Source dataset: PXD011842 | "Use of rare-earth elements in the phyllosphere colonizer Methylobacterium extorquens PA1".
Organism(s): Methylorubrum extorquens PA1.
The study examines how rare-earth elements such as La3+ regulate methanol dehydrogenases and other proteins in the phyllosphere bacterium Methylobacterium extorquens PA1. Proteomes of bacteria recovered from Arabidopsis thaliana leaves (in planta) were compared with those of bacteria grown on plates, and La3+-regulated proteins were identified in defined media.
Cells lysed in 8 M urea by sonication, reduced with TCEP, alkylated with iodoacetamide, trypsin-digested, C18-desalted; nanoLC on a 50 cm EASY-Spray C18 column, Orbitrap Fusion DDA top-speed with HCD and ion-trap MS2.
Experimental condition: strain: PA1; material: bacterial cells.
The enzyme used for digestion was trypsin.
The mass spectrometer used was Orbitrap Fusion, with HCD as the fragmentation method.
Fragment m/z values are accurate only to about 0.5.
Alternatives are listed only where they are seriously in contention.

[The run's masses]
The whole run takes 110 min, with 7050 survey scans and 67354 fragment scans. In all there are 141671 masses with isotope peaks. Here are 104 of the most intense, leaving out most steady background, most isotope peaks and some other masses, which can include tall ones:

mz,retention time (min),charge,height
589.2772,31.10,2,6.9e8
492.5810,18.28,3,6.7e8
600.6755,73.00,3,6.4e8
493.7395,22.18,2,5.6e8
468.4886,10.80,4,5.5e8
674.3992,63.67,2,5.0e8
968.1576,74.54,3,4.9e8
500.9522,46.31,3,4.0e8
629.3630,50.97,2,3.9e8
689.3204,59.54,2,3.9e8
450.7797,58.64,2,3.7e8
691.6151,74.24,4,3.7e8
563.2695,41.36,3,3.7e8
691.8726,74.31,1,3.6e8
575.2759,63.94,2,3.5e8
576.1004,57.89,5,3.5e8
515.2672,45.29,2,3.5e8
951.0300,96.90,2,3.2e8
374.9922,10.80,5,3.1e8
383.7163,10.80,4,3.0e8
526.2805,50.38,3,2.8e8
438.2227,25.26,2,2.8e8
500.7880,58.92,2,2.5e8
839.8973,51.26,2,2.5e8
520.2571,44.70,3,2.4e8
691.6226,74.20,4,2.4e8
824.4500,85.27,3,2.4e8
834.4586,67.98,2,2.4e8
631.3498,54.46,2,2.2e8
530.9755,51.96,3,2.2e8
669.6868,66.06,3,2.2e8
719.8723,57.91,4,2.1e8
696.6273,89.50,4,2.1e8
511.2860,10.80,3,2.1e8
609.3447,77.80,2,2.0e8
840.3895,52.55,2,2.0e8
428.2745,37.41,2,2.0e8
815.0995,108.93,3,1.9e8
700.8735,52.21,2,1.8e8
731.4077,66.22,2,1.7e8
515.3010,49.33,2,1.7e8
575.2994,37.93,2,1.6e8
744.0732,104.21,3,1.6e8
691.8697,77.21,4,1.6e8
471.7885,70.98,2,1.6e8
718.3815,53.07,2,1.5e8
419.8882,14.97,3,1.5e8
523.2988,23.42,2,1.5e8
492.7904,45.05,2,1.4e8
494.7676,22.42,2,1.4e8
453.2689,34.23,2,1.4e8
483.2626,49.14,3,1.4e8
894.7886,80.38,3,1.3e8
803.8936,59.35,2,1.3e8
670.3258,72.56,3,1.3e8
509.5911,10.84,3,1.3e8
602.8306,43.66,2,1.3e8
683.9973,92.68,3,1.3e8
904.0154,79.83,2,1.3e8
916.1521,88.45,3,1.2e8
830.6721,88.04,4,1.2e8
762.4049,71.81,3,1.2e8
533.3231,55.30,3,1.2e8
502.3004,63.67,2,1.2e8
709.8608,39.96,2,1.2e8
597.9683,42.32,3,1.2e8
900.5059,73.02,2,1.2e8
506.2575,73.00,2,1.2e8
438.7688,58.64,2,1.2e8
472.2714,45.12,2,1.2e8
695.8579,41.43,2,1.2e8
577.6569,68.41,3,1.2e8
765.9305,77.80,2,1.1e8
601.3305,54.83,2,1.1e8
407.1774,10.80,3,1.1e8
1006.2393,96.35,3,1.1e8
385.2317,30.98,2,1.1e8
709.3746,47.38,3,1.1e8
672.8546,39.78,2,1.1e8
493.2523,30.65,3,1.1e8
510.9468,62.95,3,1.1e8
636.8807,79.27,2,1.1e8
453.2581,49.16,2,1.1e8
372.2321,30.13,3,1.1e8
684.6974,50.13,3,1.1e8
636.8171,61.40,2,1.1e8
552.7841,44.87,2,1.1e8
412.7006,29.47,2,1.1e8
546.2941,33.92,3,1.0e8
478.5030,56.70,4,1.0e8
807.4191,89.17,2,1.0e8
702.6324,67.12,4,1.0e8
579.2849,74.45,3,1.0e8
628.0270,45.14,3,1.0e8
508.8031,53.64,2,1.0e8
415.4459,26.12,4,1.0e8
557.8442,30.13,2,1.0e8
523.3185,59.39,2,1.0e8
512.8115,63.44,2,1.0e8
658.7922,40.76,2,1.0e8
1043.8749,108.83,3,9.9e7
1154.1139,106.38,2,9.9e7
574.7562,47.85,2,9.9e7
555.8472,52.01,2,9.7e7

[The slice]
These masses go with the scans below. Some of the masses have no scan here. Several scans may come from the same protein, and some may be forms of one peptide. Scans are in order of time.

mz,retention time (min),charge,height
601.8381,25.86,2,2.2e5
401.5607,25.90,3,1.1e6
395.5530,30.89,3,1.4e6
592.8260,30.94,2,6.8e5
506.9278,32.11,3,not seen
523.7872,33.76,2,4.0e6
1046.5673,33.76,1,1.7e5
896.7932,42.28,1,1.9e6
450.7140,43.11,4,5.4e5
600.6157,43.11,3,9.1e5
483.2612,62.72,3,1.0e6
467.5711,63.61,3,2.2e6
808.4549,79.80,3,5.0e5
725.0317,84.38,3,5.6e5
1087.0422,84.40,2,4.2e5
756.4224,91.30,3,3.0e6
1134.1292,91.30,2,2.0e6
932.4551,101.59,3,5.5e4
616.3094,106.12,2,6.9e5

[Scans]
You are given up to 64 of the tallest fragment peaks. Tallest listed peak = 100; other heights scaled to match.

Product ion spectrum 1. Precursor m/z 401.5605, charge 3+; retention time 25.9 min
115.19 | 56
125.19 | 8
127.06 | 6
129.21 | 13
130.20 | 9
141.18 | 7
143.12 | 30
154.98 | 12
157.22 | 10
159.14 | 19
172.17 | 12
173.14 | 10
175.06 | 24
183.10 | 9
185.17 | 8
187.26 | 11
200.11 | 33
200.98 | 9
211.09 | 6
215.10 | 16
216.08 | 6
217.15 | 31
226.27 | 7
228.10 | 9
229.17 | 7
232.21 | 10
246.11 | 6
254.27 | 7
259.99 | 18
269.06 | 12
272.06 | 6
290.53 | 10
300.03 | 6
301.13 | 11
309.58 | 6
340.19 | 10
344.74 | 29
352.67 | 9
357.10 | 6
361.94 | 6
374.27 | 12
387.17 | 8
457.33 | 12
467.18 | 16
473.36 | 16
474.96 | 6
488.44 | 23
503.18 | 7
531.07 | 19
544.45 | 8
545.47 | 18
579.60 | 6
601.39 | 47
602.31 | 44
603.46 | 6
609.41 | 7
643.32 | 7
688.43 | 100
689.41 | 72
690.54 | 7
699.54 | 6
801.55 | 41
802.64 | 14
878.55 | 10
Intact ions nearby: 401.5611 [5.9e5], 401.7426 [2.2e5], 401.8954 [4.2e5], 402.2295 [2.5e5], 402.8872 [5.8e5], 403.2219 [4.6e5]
Possible sequences: {"AAGAMLSGAVAKR": 0.99}
Protein: Glutamate synthase [NADPH] large chain (BK022_15095, A0A1S1P404, Methylorubrum extorquens)
Peak labels:
115.19 | 56 a_2
125.19 | 8 b_2-H2O
127.06 | 6 unknown
129.21 | 13 unknown
130.20 | 9 unknown
141.18 | 7 unknown
143.12 | 30 b_2
154.98 | 12 unknown
157.22 | 10 y_1-H2O
159.14 | 19 unknown
172.17 | 12 a_3
173.14 | 10 unknown
175.06 | 24 y_1
183.10 | 9 unknown
185.17 | 8 unknown
187.26 | 11 unknown
200.11 | 33 b_3
200.98 | 9 unknown
211.09 | 6 unknown
215.10 | 16 unknown
216.08 | 6 unknown
217.15 | 31 unknown
226.27 | 7 unknown
228.10 | 9 unknown
229.17 | 7 unknown
232.21 | 10 unknown
246.11 | 6 unknown
254.27 | 7 unknown
259.99 | 18 unknown
269.06 | 12 unknown
272.06 | 6 unknown
290.53 | 10 unknown
300.03 | 6 unknown
301.13 | 11 y_6²⁺
309.58 | 6 unknown
340.19 | 10 unknown
344.74 | 29 y_7²⁺
352.67 | 9 unknown
357.10 | 6 unknown
361.94 | 6 unknown
374.27 | 12 y_3
387.17 | 8 unknown
457.33 | 12 unknown
467.18 | 16 y_9²⁺
473.36 | 16 y_4
474.96 | 6 unknown
488.44 | 23 unknown
503.18 | 7 unknown
531.07 | 19 y_11²⁺
544.45 | 8 y_5
545.47 | 18 unknown
579.60 | 6 unknown
601.39 | 47 y_6
602.31 | 44 unknown
603.46 | 6 unknown
609.41 | 7 unknown
643.32 | 7 unknown
688.43 | 100 y_7
689.41 | 72 unknown
690.54 | 7 unknown
699.54 | 6 unknown
801.55 | 41 y_8
802.64 | 14 y_8 M+1
878.55 | 10 unknown

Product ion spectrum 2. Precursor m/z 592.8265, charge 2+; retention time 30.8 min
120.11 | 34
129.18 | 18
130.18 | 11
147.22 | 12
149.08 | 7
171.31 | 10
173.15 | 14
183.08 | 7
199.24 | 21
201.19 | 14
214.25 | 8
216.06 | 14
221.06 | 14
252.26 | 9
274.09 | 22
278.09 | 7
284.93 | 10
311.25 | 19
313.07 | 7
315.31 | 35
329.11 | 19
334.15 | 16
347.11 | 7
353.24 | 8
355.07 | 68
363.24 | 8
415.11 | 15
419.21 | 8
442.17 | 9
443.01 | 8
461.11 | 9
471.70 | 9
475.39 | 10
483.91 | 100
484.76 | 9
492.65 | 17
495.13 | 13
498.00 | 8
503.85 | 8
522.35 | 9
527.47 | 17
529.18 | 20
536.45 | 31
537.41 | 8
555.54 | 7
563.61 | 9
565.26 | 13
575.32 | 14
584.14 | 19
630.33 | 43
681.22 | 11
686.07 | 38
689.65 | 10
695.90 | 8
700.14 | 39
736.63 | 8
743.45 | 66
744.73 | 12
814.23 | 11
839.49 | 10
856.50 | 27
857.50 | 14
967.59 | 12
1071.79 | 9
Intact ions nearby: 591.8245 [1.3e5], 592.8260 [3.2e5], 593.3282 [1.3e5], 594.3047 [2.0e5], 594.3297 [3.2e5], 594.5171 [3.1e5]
Possible sequences: {"LSQLLTNHMK": 0.99}
Protein: Glutamate synthase [NADPH] large chain (BK022_15095, A0A1S1P404, Methylorubrum extorquens)
Peak labels:
120.11 | 34 unknown
129.18 | 18 y_1-H2O
130.18 | 11 unknown
147.22 | 12 y_1
149.08 | 7 unknown
171.31 | 10 unknown
173.15 | 14 a_2
183.08 | 7 b_2-H2O
199.24 | 21 unknown
201.19 | 14 b_2
214.25 | 8 unknown
216.06 | 14 unknown
221.06 | 14 unknown
252.26 | 9 unknown
274.09 | 22 unknown
278.09 | 7 y_2
284.93 | 10 unknown
311.25 | 19 b_3-H2O
313.07 | 7 unknown
315.31 | 35 unknown
329.11 | 19 b_3
334.15 | 16 unknown
347.11 | 7 unknown
353.24 | 8 unknown
355.07 | 68 unknown
363.24 | 8 y_6-H2O²⁺
415.11 | 15 y_3
419.21 | 8 unknown
442.17 | 9 b_4
443.01 | 8 unknown
461.11 | 9 unknown
471.70 | 9 unknown
475.39 | 10 unknown
483.91 | 100 y_8-H2O²⁺
484.76 | 9 unknown
492.65 | 17 unknown
495.13 | 13 unknown
498.00 | 8 unknown
503.85 | 8 unknown
522.35 | 9 unknown
527.47 | 17 unknown
529.18 | 20 y_4
536.45 | 31 y_9²⁺
537.41 | 8 unknown
555.54 | 7 b_5
563.61 | 9 unknown
565.26 | 13 unknown
575.32 | 14 unknown
584.14 | 19 precursor-H2O²⁺
630.33 | 43 y_5
681.22 | 11 unknown
686.07 | 38 unknown
689.65 | 10 unknown
695.90 | 8 unknown
700.14 | 39 unknown
736.63 | 8 unknown
743.45 | 66 y_6
744.73 | 12 unknown
814.23 | 11 unknown
839.49 | 10 y_7-NH3
856.50 | 27 y_7
857.50 | 14 y_7 M+1
967.59 | 12 unknown
1071.79 | 9 unknown

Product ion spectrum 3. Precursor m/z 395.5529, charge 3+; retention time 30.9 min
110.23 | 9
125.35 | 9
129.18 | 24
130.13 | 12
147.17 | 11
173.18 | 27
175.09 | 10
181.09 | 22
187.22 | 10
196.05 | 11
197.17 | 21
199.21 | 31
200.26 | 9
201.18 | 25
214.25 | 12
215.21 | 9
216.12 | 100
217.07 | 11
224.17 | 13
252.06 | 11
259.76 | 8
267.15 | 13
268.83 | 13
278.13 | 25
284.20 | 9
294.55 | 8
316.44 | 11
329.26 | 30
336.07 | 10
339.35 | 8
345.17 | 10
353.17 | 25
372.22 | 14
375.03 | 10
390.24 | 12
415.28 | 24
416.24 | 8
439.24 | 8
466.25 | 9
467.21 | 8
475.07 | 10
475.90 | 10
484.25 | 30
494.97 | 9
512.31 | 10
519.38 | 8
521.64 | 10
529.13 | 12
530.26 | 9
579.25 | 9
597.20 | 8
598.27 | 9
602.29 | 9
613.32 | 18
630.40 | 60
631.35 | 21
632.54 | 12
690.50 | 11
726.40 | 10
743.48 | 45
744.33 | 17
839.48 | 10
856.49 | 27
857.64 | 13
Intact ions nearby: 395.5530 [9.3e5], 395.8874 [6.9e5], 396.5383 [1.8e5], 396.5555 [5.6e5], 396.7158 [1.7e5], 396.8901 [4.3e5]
The same neutral mass as scan 2, at another charge and at about the same time. Recurring here: scan 2's b_2, b_3, y_1, y_2, y_3, y_5, y_6 and y_7.
Possible sequences: {"LSQLLTNHMK": 0.99}
Protein: Glutamate synthase [NADPH] large chain (BK022_15095, A0A1S1P404, Methylorubrum extorquens)
Peak labels:
110.23 | 9 imm H
125.35 | 9 unknown
129.18 | 24 y_1-H2O
130.13 | 12 unknown
147.17 | 11 y_1
173.18 | 27 a_2
175.09 | 10 unknown
181.09 | 22 unknown
187.22 | 10 unknown
196.05 | 11 unknown
197.17 | 21 unknown
199.21 | 31 unknown
200.26 | 9 unknown
201.18 | 25 b_2
214.25 | 12 unknown
215.21 | 9 unknown
216.12 | 100 unknown
217.07 | 11 unknown
224.17 | 13 unknown
252.06 | 11 unknown
259.76 | 8 unknown
267.15 | 13 unknown
268.83 | 13 unknown
278.13 | 25 y_2
284.20 | 9 unknown
294.55 | 8 unknown
316.44 | 11 unknown
329.26 | 30 b_3
336.07 | 10 unknown
339.35 | 8 unknown
345.17 | 10 unknown
353.17 | 25 unknown
372.22 | 14 y_6²⁺
375.03 | 10 unknown
390.24 | 12 unknown
415.28 | 24 y_3
416.24 | 8 y_3 M+1
439.24 | 8 unknown
466.25 | 9 unknown
467.21 | 8 unknown
475.07 | 10 unknown
475.90 | 10 unknown
484.25 | 30 unknown
494.97 | 9 unknown
512.31 | 10 y_4-NH3
519.38 | 8 unknown
521.64 | 10 unknown
529.13 | 12 unknown
530.26 | 9 unknown
579.25 | 9 unknown
597.20 | 8 unknown
598.27 | 9 unknown
602.29 | 9 unknown
613.32 | 18 unknown
630.40 | 60 y_5
631.35 | 21 y_5 M+1
632.54 | 12 unknown
690.50 | 11 unknown
726.40 | 10 unknown
743.48 | 45 y_6
744.33 | 17 y_6 M+1
839.48 | 10 unknown
856.49 | 27 y_7
857.64 | 13 y_7 M+1

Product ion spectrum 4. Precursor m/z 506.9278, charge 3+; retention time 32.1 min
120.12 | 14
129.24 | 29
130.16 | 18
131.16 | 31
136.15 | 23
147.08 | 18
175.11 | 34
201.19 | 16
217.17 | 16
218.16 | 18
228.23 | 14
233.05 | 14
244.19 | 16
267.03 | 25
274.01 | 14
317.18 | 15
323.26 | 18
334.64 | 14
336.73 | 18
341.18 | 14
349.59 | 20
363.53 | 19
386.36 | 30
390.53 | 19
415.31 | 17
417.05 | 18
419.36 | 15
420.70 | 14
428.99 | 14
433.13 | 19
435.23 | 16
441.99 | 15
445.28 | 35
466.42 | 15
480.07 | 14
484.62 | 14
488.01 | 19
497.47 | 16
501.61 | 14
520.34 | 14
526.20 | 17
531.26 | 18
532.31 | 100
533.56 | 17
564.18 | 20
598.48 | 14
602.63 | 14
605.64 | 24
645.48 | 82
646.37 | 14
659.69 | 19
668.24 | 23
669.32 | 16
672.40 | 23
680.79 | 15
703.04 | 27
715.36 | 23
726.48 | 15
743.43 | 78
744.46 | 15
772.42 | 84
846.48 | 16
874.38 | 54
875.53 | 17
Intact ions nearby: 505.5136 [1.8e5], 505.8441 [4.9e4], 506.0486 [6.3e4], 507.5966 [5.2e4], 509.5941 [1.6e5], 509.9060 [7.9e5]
Possible sequences: {"NSDRAAGAMLSGAVAK": 0.99}
Protein: Glutamate synthase [NADPH] large chain (BK022_15095, A0A1S1P404, Methylorubrum extorquens)
Peak labels:
120.12 | 14 unknown
129.24 | 29 unknown
130.16 | 18 unknown
131.16 | 31 unknown
136.15 | 23 unknown
147.08 | 18 y_1
175.11 | 34 unknown
201.19 | 16 y_2-NH3
217.17 | 16 unknown
218.16 | 18 y_2
228.23 | 14 unknown
233.05 | 14 unknown
244.19 | 16 unknown
267.03 | 25 unknown
274.01 | 14 unknown
317.18 | 15 b_3 or y_3
323.26 | 18 y_7²⁺
334.64 | 14 unknown
336.73 | 18 b_7²⁺
341.18 | 14 unknown
349.59 | 20 unknown
363.53 | 19 unknown
386.36 | 30 unknown
390.53 | 19 unknown
415.31 | 17 unknown
417.05 | 18 unknown
419.36 | 15 unknown
420.70 | 14 unknown
428.99 | 14 unknown
433.13 | 19 unknown
435.23 | 16 unknown
441.99 | 15 unknown
445.28 | 35 y_5
466.42 | 15 unknown
480.07 | 14 unknown
484.62 | 14 unknown
488.01 | 19 unknown
497.47 | 16 unknown
501.61 | 14 unknown
520.34 | 14 unknown
526.20 | 17 unknown
531.26 | 18 unknown
532.31 | 100 y_6
533.56 | 17 unknown
564.18 | 20 unknown
598.48 | 14 unknown
602.63 | 14 unknown
605.64 | 24 unknown
645.48 | 82 y_7
646.37 | 14 y_7 M+1
659.69 | 19 unknown
668.24 | 23 unknown
669.32 | 16 unknown
672.40 | 23 b_7
680.79 | 15 unknown
703.04 | 27 y_15²⁺
715.36 | 23 unknown
726.48 | 15 unknown
743.43 | 78 b_8
744.46 | 15 b_8 M+1
772.42 | 84 unknown
846.48 | 16 unknown
874.38 | 54 b_9
875.53 | 17 b_9 M+1

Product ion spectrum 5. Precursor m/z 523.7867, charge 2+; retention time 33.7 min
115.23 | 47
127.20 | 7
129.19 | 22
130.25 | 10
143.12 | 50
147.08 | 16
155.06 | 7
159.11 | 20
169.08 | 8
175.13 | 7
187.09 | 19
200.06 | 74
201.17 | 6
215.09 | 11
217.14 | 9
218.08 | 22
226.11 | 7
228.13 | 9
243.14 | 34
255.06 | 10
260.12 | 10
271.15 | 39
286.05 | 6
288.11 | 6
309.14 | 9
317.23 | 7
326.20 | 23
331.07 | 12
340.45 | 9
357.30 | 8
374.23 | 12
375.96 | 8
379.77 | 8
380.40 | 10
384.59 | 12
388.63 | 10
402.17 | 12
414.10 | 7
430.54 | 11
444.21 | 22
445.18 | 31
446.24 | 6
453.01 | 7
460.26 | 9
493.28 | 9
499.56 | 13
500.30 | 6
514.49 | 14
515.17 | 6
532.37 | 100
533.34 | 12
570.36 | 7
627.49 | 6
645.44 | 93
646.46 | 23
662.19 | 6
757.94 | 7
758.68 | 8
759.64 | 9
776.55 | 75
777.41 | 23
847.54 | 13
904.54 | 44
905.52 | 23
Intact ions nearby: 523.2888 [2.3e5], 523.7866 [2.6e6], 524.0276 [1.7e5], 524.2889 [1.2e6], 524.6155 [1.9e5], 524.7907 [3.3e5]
Compared with scan 1, the neutral mass is about 156.10 Da lighter. Shared peaks include that scan's b_2 and b_3. Shifted by that mass: that scan's y_3 to 218.08 (y_2 here), y_4 to 317.23 (y_3 here), y_6 to 445.18 (y_5 here), y_7 to 532.37 (y_6 here), y_8 to 645.44 (y_7 here).
Possible sequences: {"AAGAMLSGAVAK": 0.99}
Protein: Glutamate synthase [NADPH] large chain (BK022_15095, A0A1S1P404, Methylorubrum extorquens)
Peak labels:
115.23 | 47 a_2
127.20 | 7 unknown
129.19 | 22 y_1-H2O
130.25 | 10 unknown
143.12 | 50 b_2
147.08 | 16 y_1
155.06 | 7 unknown
159.11 | 20 unknown
169.08 | 8 unknown
175.13 | 7 unknown
187.09 | 19 unknown
200.06 | 74 b_3
201.17 | 6 unknown
215.09 | 11 unknown
217.14 | 9 unknown
218.08 | 22 y_2
226.11 | 7 unknown
228.13 | 9 unknown
243.14 | 34 a_4
255.06 | 10 unknown
260.12 | 10 unknown
271.15 | 39 b_4
286.05 | 6 unknown
288.11 | 6 unknown
309.14 | 9 unknown
317.23 | 7 y_3
326.20 | 23 unknown
331.07 | 12 unknown
340.45 | 9 unknown
357.30 | 8 unknown
374.23 | 12 a_5
375.96 | 8 unknown
379.77 | 8 y_8-H2O²⁺
380.40 | 10 unknown
384.59 | 12 unknown
388.63 | 10 unknown
402.17 | 12 b_5
414.10 | 7 unknown
430.54 | 11 unknown
444.21 | 22 unknown
445.18 | 31 y_5
446.24 | 6 y_5 M+1
453.01 | 7 y_10²⁺
460.26 | 9 unknown
493.28 | 9 unknown
499.56 | 13 unknown
500.30 | 6 unknown
514.49 | 14 unknown
515.17 | 6 unknown
532.37 | 100 y_6
533.34 | 12 y_6 M+1
570.36 | 7 unknown
627.49 | 6 y_7-H2O
645.44 | 93 y_7
646.46 | 23 y_7 M+1
662.19 | 6 unknown
757.94 | 7 unknown
758.68 | 8 unknown
759.64 | 9 unknown
776.55 | 75 y_8
777.41 | 23 y_8 M+1
847.54 | 13 y_9
904.54 | 44 y_10
905.52 | 23 y_10 M+1

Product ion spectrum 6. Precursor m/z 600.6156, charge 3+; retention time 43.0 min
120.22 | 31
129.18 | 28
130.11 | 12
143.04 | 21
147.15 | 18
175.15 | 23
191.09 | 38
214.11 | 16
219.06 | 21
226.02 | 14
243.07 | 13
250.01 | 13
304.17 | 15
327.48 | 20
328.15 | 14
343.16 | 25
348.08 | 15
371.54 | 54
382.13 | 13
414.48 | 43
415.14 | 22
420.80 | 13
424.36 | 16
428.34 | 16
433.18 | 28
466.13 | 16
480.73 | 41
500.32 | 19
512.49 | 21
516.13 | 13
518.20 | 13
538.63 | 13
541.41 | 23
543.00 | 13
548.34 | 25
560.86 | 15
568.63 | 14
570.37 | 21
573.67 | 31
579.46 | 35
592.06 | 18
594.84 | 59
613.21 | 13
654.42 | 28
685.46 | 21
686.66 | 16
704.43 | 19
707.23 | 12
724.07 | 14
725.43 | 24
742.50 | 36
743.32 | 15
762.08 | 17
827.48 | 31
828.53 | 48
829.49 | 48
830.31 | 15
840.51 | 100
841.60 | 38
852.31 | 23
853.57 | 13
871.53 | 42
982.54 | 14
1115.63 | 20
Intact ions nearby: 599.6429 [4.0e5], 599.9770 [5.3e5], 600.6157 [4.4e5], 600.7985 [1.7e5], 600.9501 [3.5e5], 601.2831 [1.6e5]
Possible sequences: {"GRVDILADMSGHDEER": 0.99}
Protein: Glutamate synthase [NADPH] large chain (BK022_15095, A0A1S1P404, Methylorubrum extorquens)
Peak labels:
120.22 | 31 unknown
129.18 | 28 unknown
130.11 | 12 unknown
143.04 | 21 unknown
147.15 | 18 unknown
175.15 | 23 y_1
191.09 | 38 unknown
214.11 | 16 b_2
219.06 | 21 unknown
226.02 | 14 unknown
243.07 | 13 unknown
250.01 | 13 unknown
304.17 | 15 y_2
327.48 | 20 unknown
328.15 | 14 unknown
343.16 | 25 y_5²⁺
348.08 | 15 unknown
371.54 | 54 unknown
382.13 | 13 unknown
414.48 | 43 unknown
415.14 | 22 unknown
420.80 | 13 b_8²⁺ or y_11³⁺
424.36 | 16 unknown
428.34 | 16 b_4
433.18 | 28 y_3
466.13 | 16 unknown
480.73 | 41 y_8²⁺
500.32 | 19 unknown
512.49 | 21 unknown
516.13 | 13 unknown
518.20 | 13 unknown
538.63 | 13 y_9²⁺
541.41 | 23 b_5
543.00 | 13 unknown
548.34 | 25 y_4
560.86 | 15 unknown
568.63 | 14 unknown
570.37 | 21 unknown
573.67 | 31 y_10²⁺
579.46 | 35 unknown
592.06 | 18 unknown
594.84 | 59 precursor-H2O³⁺
613.21 | 13 unknown
654.42 | 28 b_6
685.46 | 21 y_5
686.66 | 16 unknown
704.43 | 19 unknown
707.23 | 12 unknown
724.07 | 14 unknown
725.43 | 24 b_7
742.50 | 36 y_6
743.32 | 15 y_6 M+1
762.08 | 17 unknown
827.48 | 31 unknown
828.53 | 48 unknown
829.49 | 48 unknown
830.31 | 15 unknown
840.51 | 100 b_8
841.60 | 38 b_8 M+1
852.31 | 23 unknown
853.57 | 13 unknown
871.53 | 42 unknown
982.54 | 14 unknown
1115.63 | 20 b_11

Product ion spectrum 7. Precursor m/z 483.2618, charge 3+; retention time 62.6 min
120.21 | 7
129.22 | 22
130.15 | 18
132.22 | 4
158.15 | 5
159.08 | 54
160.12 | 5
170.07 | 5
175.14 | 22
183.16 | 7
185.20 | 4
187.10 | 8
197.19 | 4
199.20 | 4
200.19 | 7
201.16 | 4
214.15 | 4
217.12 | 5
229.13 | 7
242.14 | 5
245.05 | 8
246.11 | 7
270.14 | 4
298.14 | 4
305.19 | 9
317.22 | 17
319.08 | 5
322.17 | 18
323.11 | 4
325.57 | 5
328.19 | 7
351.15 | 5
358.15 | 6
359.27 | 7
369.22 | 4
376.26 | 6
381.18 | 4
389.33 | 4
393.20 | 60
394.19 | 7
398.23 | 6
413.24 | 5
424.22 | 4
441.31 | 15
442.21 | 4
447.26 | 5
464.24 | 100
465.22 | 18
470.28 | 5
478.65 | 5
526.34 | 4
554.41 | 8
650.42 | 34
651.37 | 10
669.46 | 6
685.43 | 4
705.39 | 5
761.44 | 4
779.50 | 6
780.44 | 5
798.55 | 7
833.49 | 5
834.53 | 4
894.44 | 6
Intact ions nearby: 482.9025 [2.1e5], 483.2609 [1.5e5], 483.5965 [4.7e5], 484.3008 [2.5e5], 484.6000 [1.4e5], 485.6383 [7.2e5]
Possible sequences: {"AKQILDEWAAFR": 0.99}
Protein: Glutamate synthase [NADPH] large chain (BK022_15095, A0A1S1P404, Methylorubrum extorquens)
Peak labels:
120.21 | 7 unknown
129.22 | 22 unknown
130.15 | 18 unknown
132.22 | 4 unknown
158.15 | 5 y_1-NH3
159.08 | 54 imm W
160.12 | 5 unknown
170.07 | 5 unknown
175.14 | 22 y_1
183.16 | 7 b_2-NH3
185.20 | 4 unknown
187.10 | 8 unknown
197.19 | 4 unknown
199.20 | 4 unknown
200.19 | 7 b_2
201.16 | 4 unknown
214.15 | 4 unknown
217.12 | 5 unknown
229.13 | 7 unknown
242.14 | 5 unknown
245.05 | 8 unknown
246.11 | 7 unknown
270.14 | 4 unknown
298.14 | 4 unknown
305.19 | 9 y_2-NH3
317.22 | 17 unknown
319.08 | 5 unknown
322.17 | 18 y_2
323.11 | 4 unknown
325.57 | 5 unknown
328.19 | 7 b_3
351.15 | 5 unknown
358.15 | 6 unknown
359.27 | 7 unknown
369.22 | 4 unknown
376.26 | 6 y_3-NH3
381.18 | 4 unknown
389.33 | 4 unknown
393.20 | 60 y_3
394.19 | 7 y_3 M+1
398.23 | 6 unknown
413.24 | 5 unknown
424.22 | 4 unknown
441.31 | 15 b_4
442.21 | 4 b_4 M+1
447.26 | 5 y_4-NH3
464.24 | 100 y_4
465.22 | 18 y_4 M+1
470.28 | 5 unknown
478.65 | 5 unknown
526.34 | 4 unknown
554.41 | 8 b_5
650.42 | 34 y_5
651.37 | 10 y_5 M+1
669.46 | 6 b_6
685.43 | 4 unknown
705.39 | 5 unknown
761.44 | 4 unknown
779.50 | 6 y_6
780.44 | 5 unknown
798.55 | 7 b_7
833.49 | 5 unknown
834.53 | 4 unknown
894.44 | 6 y_7

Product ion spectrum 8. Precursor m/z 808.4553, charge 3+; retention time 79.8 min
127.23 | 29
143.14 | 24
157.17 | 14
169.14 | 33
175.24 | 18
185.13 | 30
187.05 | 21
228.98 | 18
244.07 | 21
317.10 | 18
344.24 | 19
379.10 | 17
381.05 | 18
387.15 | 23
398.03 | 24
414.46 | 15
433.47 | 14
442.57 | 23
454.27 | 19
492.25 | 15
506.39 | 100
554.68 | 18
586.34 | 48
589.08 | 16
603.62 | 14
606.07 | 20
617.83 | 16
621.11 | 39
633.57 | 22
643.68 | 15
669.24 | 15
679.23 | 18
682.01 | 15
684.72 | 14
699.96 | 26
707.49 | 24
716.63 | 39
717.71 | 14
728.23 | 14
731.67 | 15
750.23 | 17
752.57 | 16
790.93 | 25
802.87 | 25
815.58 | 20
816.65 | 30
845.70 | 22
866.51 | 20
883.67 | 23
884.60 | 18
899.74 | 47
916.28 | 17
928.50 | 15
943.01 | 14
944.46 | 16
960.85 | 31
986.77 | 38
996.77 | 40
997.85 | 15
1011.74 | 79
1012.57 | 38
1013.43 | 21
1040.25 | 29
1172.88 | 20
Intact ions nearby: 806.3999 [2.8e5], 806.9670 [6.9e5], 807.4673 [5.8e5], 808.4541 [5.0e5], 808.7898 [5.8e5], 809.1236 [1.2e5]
Possible sequences: {"RLIAGAETAIETGEPVVLTDVIR": 0.90}
Protein: Glutamate synthase [NADPH] large chain (BK022_15095, A0A1S1P404, Methylorubrum extorquens)
Peak labels:
127.23 | 29 unknown
143.14 | 24 unknown
157.17 | 14 unknown
169.14 | 33 unknown
175.24 | 18 y_1
185.13 | 30 unknown
187.05 | 21 unknown
228.98 | 18 unknown
244.07 | 21 unknown
317.10 | 18 unknown
344.24 | 19 unknown
379.10 | 17 unknown
381.05 | 18 unknown
387.15 | 23 unknown
398.03 | 24 unknown
414.46 | 15 unknown
433.47 | 14 unknown
442.57 | 23 b_9²⁺
454.27 | 19 unknown
492.25 | 15 unknown
506.39 | 100 y_9²⁺
554.68 | 18 unknown
586.34 | 48 unknown
589.08 | 16 unknown
603.62 | 14 y_5
606.07 | 20 unknown
617.83 | 16 unknown
621.11 | 39 unknown
633.57 | 22 b_13-H2O²⁺
643.68 | 15 unknown
669.24 | 15 unknown
679.23 | 18 unknown
682.01 | 15 unknown
684.72 | 14 unknown
699.96 | 26 unknown
707.49 | 24 unknown
716.63 | 39 y_6
717.71 | 14 y_6 M+1
728.23 | 14 unknown
731.67 | 15 unknown
750.23 | 17 unknown
752.57 | 16 unknown
790.93 | 25 unknown
802.87 | 25 precursor-H2O³⁺
815.58 | 20 y_7
816.65 | 30 unknown
845.70 | 22 b_17-H2O²⁺
866.51 | 20 unknown
883.67 | 23 b_9
884.60 | 18 unknown
899.74 | 47 unknown
916.28 | 17 unknown
928.50 | 15 unknown
943.01 | 14 unknown
944.46 | 16 unknown
960.85 | 31 unknown
986.77 | 38 unknown
996.77 | 40 b_10
997.85 | 15 b_10 M+1
1011.74 | 79 y_9
1012.57 | 38 y_9 M+1
1013.43 | 21 unknown
1040.25 | 29 unknown
1172.88 | 20 unknown

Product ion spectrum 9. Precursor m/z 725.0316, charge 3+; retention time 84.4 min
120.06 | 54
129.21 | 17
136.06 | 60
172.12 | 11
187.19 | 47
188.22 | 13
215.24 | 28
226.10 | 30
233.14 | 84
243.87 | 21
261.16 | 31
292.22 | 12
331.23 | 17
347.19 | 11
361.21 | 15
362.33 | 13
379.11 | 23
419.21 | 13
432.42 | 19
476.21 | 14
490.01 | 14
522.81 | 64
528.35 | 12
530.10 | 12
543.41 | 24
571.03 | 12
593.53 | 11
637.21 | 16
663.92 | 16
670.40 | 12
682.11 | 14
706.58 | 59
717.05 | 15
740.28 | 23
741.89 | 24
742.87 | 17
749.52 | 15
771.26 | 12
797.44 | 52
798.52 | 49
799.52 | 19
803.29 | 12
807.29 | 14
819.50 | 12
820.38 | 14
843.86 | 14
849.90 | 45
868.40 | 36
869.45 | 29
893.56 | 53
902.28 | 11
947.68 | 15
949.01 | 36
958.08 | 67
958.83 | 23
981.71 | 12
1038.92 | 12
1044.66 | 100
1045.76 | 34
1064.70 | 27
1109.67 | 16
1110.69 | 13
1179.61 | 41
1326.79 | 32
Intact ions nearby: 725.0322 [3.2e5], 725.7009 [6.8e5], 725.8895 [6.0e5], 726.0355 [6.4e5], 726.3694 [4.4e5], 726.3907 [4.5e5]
Possible sequences: {"TIMAGNTVLYGAIAGEC(+57.02)YIR": 0.90}
Protein: Glutamate synthase [NADPH] large chain (BK022_15095, A0A1S1P404, Methylorubrum extorquens)
Peak labels:
120.06 | 54 unknown
129.21 | 17 unknown
136.06 | 60 imm Y
172.12 | 11 unknown
187.19 | 47 a_2
188.22 | 13 unknown
215.24 | 28 b_2
226.10 | 30 unknown
233.14 | 84 unknown
243.87 | 21 unknown
261.16 | 31 unknown
292.22 | 12 unknown
331.23 | 17 unknown
347.19 | 11 unknown
361.21 | 15 unknown
362.33 | 13 unknown
379.11 | 23 unknown
419.21 | 13 unknown
432.42 | 19 unknown
476.21 | 14 unknown
490.01 | 14 unknown
522.81 | 64 unknown
528.35 | 12 unknown
530.10 | 12 unknown
543.41 | 24 unknown
571.03 | 12 unknown
593.53 | 11 unknown
637.21 | 16 y_11²⁺
663.92 | 16 unknown
670.40 | 12 unknown
682.11 | 14 unknown
706.58 | 59 unknown
717.05 | 15 unknown
740.28 | 23 y_5
741.89 | 24 unknown
742.87 | 17 unknown
749.52 | 15 unknown
771.26 | 12 unknown
797.44 | 52 y_6
798.52 | 49 unknown
799.52 | 19 unknown
803.29 | 12 unknown
807.29 | 14 unknown
819.50 | 12 unknown
820.38 | 14 unknown
843.86 | 14 unknown
849.90 | 45 unknown
868.40 | 36 y_7
869.45 | 29 unknown
893.56 | 53 unknown
902.28 | 11 unknown
947.68 | 15 unknown
949.01 | 36 unknown
958.08 | 67 unknown
958.83 | 23 unknown
981.71 | 12 y_8
1038.92 | 12 unknown
1044.66 | 100 unknown
1045.76 | 34 unknown
1064.70 | 27 b_10
1109.67 | 16 y_10
1110.69 | 13 y_10 M+1
1179.61 | 41 unknown
1326.79 | 32 unknown

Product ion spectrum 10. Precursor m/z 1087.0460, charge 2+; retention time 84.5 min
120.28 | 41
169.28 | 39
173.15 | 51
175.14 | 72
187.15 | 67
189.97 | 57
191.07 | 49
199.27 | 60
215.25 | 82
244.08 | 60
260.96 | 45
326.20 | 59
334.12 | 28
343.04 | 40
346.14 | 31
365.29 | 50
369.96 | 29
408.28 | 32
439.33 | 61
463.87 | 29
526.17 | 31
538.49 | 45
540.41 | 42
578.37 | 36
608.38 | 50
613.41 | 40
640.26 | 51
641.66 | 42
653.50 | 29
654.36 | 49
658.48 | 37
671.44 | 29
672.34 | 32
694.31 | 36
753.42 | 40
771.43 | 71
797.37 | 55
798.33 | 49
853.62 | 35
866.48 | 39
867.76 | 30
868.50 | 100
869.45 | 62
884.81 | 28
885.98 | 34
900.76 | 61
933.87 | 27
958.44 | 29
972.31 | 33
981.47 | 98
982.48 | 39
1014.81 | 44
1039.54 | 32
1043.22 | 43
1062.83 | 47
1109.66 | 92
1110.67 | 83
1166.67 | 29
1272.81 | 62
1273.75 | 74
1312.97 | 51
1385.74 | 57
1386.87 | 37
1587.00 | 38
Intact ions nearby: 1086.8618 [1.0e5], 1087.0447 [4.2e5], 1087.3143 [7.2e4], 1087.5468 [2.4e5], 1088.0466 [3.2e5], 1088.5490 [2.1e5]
The same neutral mass as scan 9, at another charge and at about the same time. The peaks in common include that scan's b_2, y_6, y_7, y_8 and y_10.
Possible sequences: {"TIMAGNTVLYGAIAGEC(+57.02)YIR": 0.90}
Protein: Glutamate synthase [NADPH] large chain (BK022_15095, A0A1S1P404, Methylorubrum extorquens)
Peak labels:
120.28 | 41 unknown
169.28 | 39 unknown
173.15 | 51 unknown
175.14 | 72 y_1
187.15 | 67 a_2
189.97 | 57 unknown
191.07 | 49 unknown
199.27 | 60 unknown
215.25 | 82 b_2
244.08 | 60 unknown
260.96 | 45 unknown
326.20 | 59 unknown
334.12 | 28 unknown
343.04 | 40 unknown
346.14 | 31 b_3
365.29 | 50 unknown
369.96 | 29 unknown
408.28 | 32 unknown
439.33 | 61 unknown
463.87 | 29 unknown
526.17 | 31 unknown
538.49 | 45 unknown
540.41 | 42 unknown
578.37 | 36 unknown
608.38 | 50 unknown
613.41 | 40 unknown
640.26 | 51 unknown
641.66 | 42 unknown
653.50 | 29 unknown
654.36 | 49 unknown
658.48 | 37 unknown
671.44 | 29 b_7-H2O
672.34 | 32 b_7-NH3
694.31 | 36 unknown
753.42 | 40 unknown
771.43 | 71 b_8-NH3
797.37 | 55 y_6
798.33 | 49 unknown
853.62 | 35 unknown
866.48 | 39 unknown
867.76 | 30 unknown
868.50 | 100 y_7
869.45 | 62 y_7 M+1
884.81 | 28 b_9-NH3
885.98 | 34 unknown
900.76 | 61 unknown
933.87 | 27 unknown
958.44 | 29 unknown
972.31 | 33 unknown
981.47 | 98 y_8
982.48 | 39 y_8 M+1
1014.81 | 44 unknown
1039.54 | 32 unknown
1043.22 | 43 unknown
1062.83 | 47 unknown
1109.66 | 92 y_10
1110.67 | 83 unknown
1166.67 | 29 unknown
1272.81 | 62 y_11
1273.75 | 74 unknown
1312.97 | 51 unknown
1385.74 | 57 y_12
1386.87 | 37 y_12 M+1
1587.00 | 38 unknown

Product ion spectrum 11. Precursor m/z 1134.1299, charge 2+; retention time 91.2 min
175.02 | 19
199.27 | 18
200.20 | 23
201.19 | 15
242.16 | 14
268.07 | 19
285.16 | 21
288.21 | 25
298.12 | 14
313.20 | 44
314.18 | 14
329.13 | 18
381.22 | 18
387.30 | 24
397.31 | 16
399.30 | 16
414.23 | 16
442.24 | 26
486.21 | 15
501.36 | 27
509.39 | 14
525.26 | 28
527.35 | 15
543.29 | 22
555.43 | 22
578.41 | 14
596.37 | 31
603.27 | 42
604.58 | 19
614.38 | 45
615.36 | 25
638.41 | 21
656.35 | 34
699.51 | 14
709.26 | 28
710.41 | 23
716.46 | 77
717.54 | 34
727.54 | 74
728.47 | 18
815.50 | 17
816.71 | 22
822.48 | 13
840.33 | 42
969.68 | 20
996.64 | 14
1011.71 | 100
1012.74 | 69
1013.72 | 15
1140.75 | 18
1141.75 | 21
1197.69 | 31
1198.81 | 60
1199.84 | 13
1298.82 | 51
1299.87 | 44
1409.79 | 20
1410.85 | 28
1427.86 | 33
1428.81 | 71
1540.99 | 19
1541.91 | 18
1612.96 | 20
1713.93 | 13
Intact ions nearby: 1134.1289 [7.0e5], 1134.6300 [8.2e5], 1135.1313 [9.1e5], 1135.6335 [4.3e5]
Compared with scan 8, the neutral mass is about 156.10 Da lighter. Shared peaks include that scan's y_1, y_5, y_6, y_7 and y_9. Moved by the same mass: that scan's b_9 to 727.54 (b_8 here), b_10 to 840.33 (b_9 here).
Possible sequences: {"LIAGAETAIETGEPVVLTDVIR": 0.99}
Protein: Glutamate synthase [NADPH] large chain (BK022_15095, A0A1S1P404, Methylorubrum extorquens)
Peak labels:
175.02 | 19 y_1
199.27 | 18 a_2
200.20 | 23 unknown
201.19 | 15 unknown
242.16 | 14 unknown
268.07 | 19 unknown
285.16 | 21 unknown
288.21 | 25 y_2
298.12 | 14 b_3
313.20 | 44 unknown
314.18 | 14 unknown
329.13 | 18 unknown
381.22 | 18 unknown
387.30 | 24 y_3
397.31 | 16 unknown
399.30 | 16 unknown
414.23 | 16 unknown
442.24 | 26 unknown
486.21 | 15 unknown
501.36 | 27 unknown
509.39 | 14 unknown
525.26 | 28 unknown
527.35 | 15 a_6
543.29 | 22 unknown
555.43 | 22 b_6
578.41 | 14 unknown
596.37 | 31 unknown
603.27 | 42 y_5
604.58 | 19 unknown
614.38 | 45 unknown
615.36 | 25 unknown
638.41 | 21 b_7-H2O
656.35 | 34 b_7
699.51 | 14 a_8 or y_6-NH3
709.26 | 28 b_8-H2O
710.41 | 23 unknown
716.46 | 77 y_6
717.54 | 34 y_6 M+1
727.54 | 74 b_8
728.47 | 18 b_8 M+1
815.50 | 17 y_7
816.71 | 22 unknown
822.48 | 13 b_9-H2O
840.33 | 42 b_9
969.68 | 20 b_10
996.64 | 14 unknown
1011.71 | 100 y_9
1012.74 | 69 y_9 M+1
1013.72 | 15 unknown
1140.75 | 18 y_10
1141.75 | 21 unknown
1197.69 | 31 y_11
1198.81 | 60 unknown
1199.84 | 13 unknown
1298.82 | 51 y_12
1299.87 | 44 y_12 M+1
1409.79 | 20 y_13-H2O
1410.85 | 28 y_13-NH3
1427.86 | 33 y_13
1428.81 | 71 unknown
1540.99 | 19 y_14
1541.91 | 18 y_14 M+1
1612.96 | 20 unknown
1713.93 | 13 unknown

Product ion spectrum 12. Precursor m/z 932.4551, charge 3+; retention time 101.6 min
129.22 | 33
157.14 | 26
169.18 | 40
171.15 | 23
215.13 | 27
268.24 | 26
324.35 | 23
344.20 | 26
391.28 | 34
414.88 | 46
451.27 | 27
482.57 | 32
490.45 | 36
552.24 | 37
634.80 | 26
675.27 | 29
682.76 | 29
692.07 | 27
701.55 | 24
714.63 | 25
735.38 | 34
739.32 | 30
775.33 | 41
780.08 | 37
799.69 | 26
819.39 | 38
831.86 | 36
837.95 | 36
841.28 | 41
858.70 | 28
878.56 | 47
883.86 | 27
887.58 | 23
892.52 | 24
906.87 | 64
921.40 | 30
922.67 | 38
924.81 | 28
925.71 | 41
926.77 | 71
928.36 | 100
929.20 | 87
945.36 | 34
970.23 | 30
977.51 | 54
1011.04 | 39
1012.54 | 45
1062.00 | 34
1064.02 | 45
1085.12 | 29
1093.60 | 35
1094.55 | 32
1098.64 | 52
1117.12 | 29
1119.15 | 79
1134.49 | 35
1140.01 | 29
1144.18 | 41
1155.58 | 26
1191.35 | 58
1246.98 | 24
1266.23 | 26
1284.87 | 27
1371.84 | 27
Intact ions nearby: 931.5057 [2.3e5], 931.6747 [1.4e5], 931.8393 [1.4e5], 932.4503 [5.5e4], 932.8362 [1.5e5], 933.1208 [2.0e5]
Possible sequences: no reliable match

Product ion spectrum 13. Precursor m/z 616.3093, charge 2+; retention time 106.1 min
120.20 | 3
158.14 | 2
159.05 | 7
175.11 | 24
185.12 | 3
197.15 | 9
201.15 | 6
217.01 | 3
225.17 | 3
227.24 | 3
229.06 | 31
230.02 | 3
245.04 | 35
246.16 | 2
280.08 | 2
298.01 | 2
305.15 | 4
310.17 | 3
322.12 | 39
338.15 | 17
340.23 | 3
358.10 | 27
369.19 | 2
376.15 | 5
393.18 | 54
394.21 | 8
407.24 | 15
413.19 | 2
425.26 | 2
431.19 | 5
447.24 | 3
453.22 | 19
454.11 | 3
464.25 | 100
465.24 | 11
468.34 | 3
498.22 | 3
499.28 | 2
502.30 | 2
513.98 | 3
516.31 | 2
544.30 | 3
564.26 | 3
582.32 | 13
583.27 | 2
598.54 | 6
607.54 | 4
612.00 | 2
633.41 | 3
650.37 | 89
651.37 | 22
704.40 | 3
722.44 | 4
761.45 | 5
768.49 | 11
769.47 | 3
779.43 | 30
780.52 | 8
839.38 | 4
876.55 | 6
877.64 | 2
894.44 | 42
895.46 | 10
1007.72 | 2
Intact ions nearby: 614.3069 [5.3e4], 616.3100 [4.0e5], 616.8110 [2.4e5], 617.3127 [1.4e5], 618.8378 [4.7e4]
Against scan 7, the neutral mass is about 216.16 Da lighter. Shared peaks include scan 7's y_1, y_2, y_3, y_4, y_5, y_6 and y_7. Shifted by that mass: scan 7's b_4 to 225.17 (b_2 here), b_5 to 338.15 (b_3 here), b_6 to 453.22 (b_4 here), b_7 to 582.32 (b_5 here).
Possible sequences: {"(-17.03)-QILDEWAAFR": 0.99}
Protein: Glutamate synthase [NADPH] large chain (BK022_15095, A0A1S1P404, Methylorubrum extorquens)
Peak labels:
120.20 | 3 imm F
158.14 | 2 y_1-NH3
159.05 | 7 imm W
175.11 | 24 y_1
185.12 | 3 unknown
197.15 | 9 a_2
201.15 | 6 unknown
217.01 | 3 unknown
225.17 | 3 b_2
227.24 | 3 unknown
229.06 | 31 unknown
230.02 | 3 unknown
245.04 | 35 unknown
246.16 | 2 unknown
280.08 | 2 unknown
298.01 | 2 unknown
305.15 | 4 y_2-NH3
310.17 | 3 a_3
322.12 | 39 y_2
338.15 | 17 b_3
340.23 | 3 unknown
358.10 | 27 unknown
369.19 | 2 unknown
376.15 | 5 y_3-NH3
393.18 | 54 y_3
394.21 | 8 y_3 M+1
407.24 | 15 unknown
413.19 | 2 unknown
425.26 | 2 a_4
431.19 | 5 unknown
447.24 | 3 y_4-NH3
453.22 | 19 b_4
454.11 | 3 b_4 M+1
464.25 | 100 y_4
465.24 | 11 y_4 M+1
468.34 | 3 unknown
498.22 | 3 unknown
499.28 | 2 unknown
502.30 | 2 unknown
513.98 | 3 unknown
516.31 | 2 unknown
544.30 | 3 unknown
564.26 | 3 b_5-H2O
582.32 | 13 b_5
583.27 | 2 b_5 M+1
598.54 | 6 unknown
607.54 | 4 unknown
612.00 | 2 unknown
633.41 | 3 unknown
650.37 | 89 y_5
651.37 | 22 y_5 M+1
704.40 | 3 unknown
722.44 | 4 unknown
761.45 | 5 y_6-H2O
768.49 | 11 b_6
769.47 | 3 b_6 M+1
779.43 | 30 y_6
780.52 | 8 y_6 M+1
839.38 | 4 b_7
876.55 | 6 unknown
877.64 | 2 unknown
894.44 | 42 y_7
895.46 | 10 y_7 M+1
1007.72 | 2 unknown

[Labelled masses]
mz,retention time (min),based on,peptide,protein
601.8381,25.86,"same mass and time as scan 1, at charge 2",AAGAMLSGAVAKR,Glutamate synthase [NADPH] large chain (A0A1S1P404)
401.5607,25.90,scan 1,AAGAMLSGAVAKR,Glutamate synthase [NADPH] large chain (A0A1S1P404)
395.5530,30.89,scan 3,LSQLLTNHMK,Glutamate synthase [NADPH] large chain (A0A1S1P404)
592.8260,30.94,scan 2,LSQLLTNHMK,Glutamate synthase [NADPH] large chain (A0A1S1P404)
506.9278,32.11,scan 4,NSDRAAGAMLSGAVAK,Glutamate synthase [NADPH] large chain (A0A1S1P404)
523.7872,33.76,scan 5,AAGAMLSGAVAK,Glutamate synthase [NADPH] large chain (A0A1S1P404)
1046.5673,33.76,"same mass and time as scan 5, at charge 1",AAGAMLSGAVAK,Glutamate synthase [NADPH] large chain (A0A1S1P404)
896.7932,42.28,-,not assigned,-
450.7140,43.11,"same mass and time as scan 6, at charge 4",GRVDILADMSGHDEER,Glutamate synthase [NADPH] large chain (A0A1S1P404)
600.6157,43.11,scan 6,GRVDILADMSGHDEER,Glutamate synthase [NADPH] large chain (A0A1S1P404)
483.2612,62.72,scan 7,AKQILDEWAAFR,Glutamate synthase [NADPH] large chain (A0A1S1P404)
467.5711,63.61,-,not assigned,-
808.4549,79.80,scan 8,RLIAGAETAIETGEPVVLTDVIR,Glutamate synthase [NADPH] large chain (A0A1S1P404)
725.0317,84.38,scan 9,TIMAGNTVLYGAIAGEC(+57.02)YIR,Glutamate synthase [NADPH] large chain (A0A1S1P404)
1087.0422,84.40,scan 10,TIMAGNTVLYGAIAGEC(+57.02)YIR,Glutamate synthase [NADPH] large chain (A0A1S1P404)
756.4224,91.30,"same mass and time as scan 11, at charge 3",LIAGAETAIETGEPVVLTDVIR,Glutamate synthase [NADPH] large chain (A0A1S1P404)
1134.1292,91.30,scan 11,LIAGAETAIETGEPVVLTDVIR,Glutamate synthase [NADPH] large chain (A0A1S1P404)
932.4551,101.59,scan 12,not assigned,-
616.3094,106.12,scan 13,(-17.03)-QILDEWAAFR,Glutamate synthase [NADPH] large chain (A0A1S1P404)

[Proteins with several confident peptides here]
- Scans 1, 2, 3, 4, 5, 6, 7, 8, 9, 10, 11 and 13: 10 peptides of Glutamate synthase [NADPH] large chain (BK022_15095, A0A1S1P404, Methylorubrum extorquens). These scans cover residues 1280-1319, 1386-1405, 1501-1526 and 1533-1544 of its 1572 residues.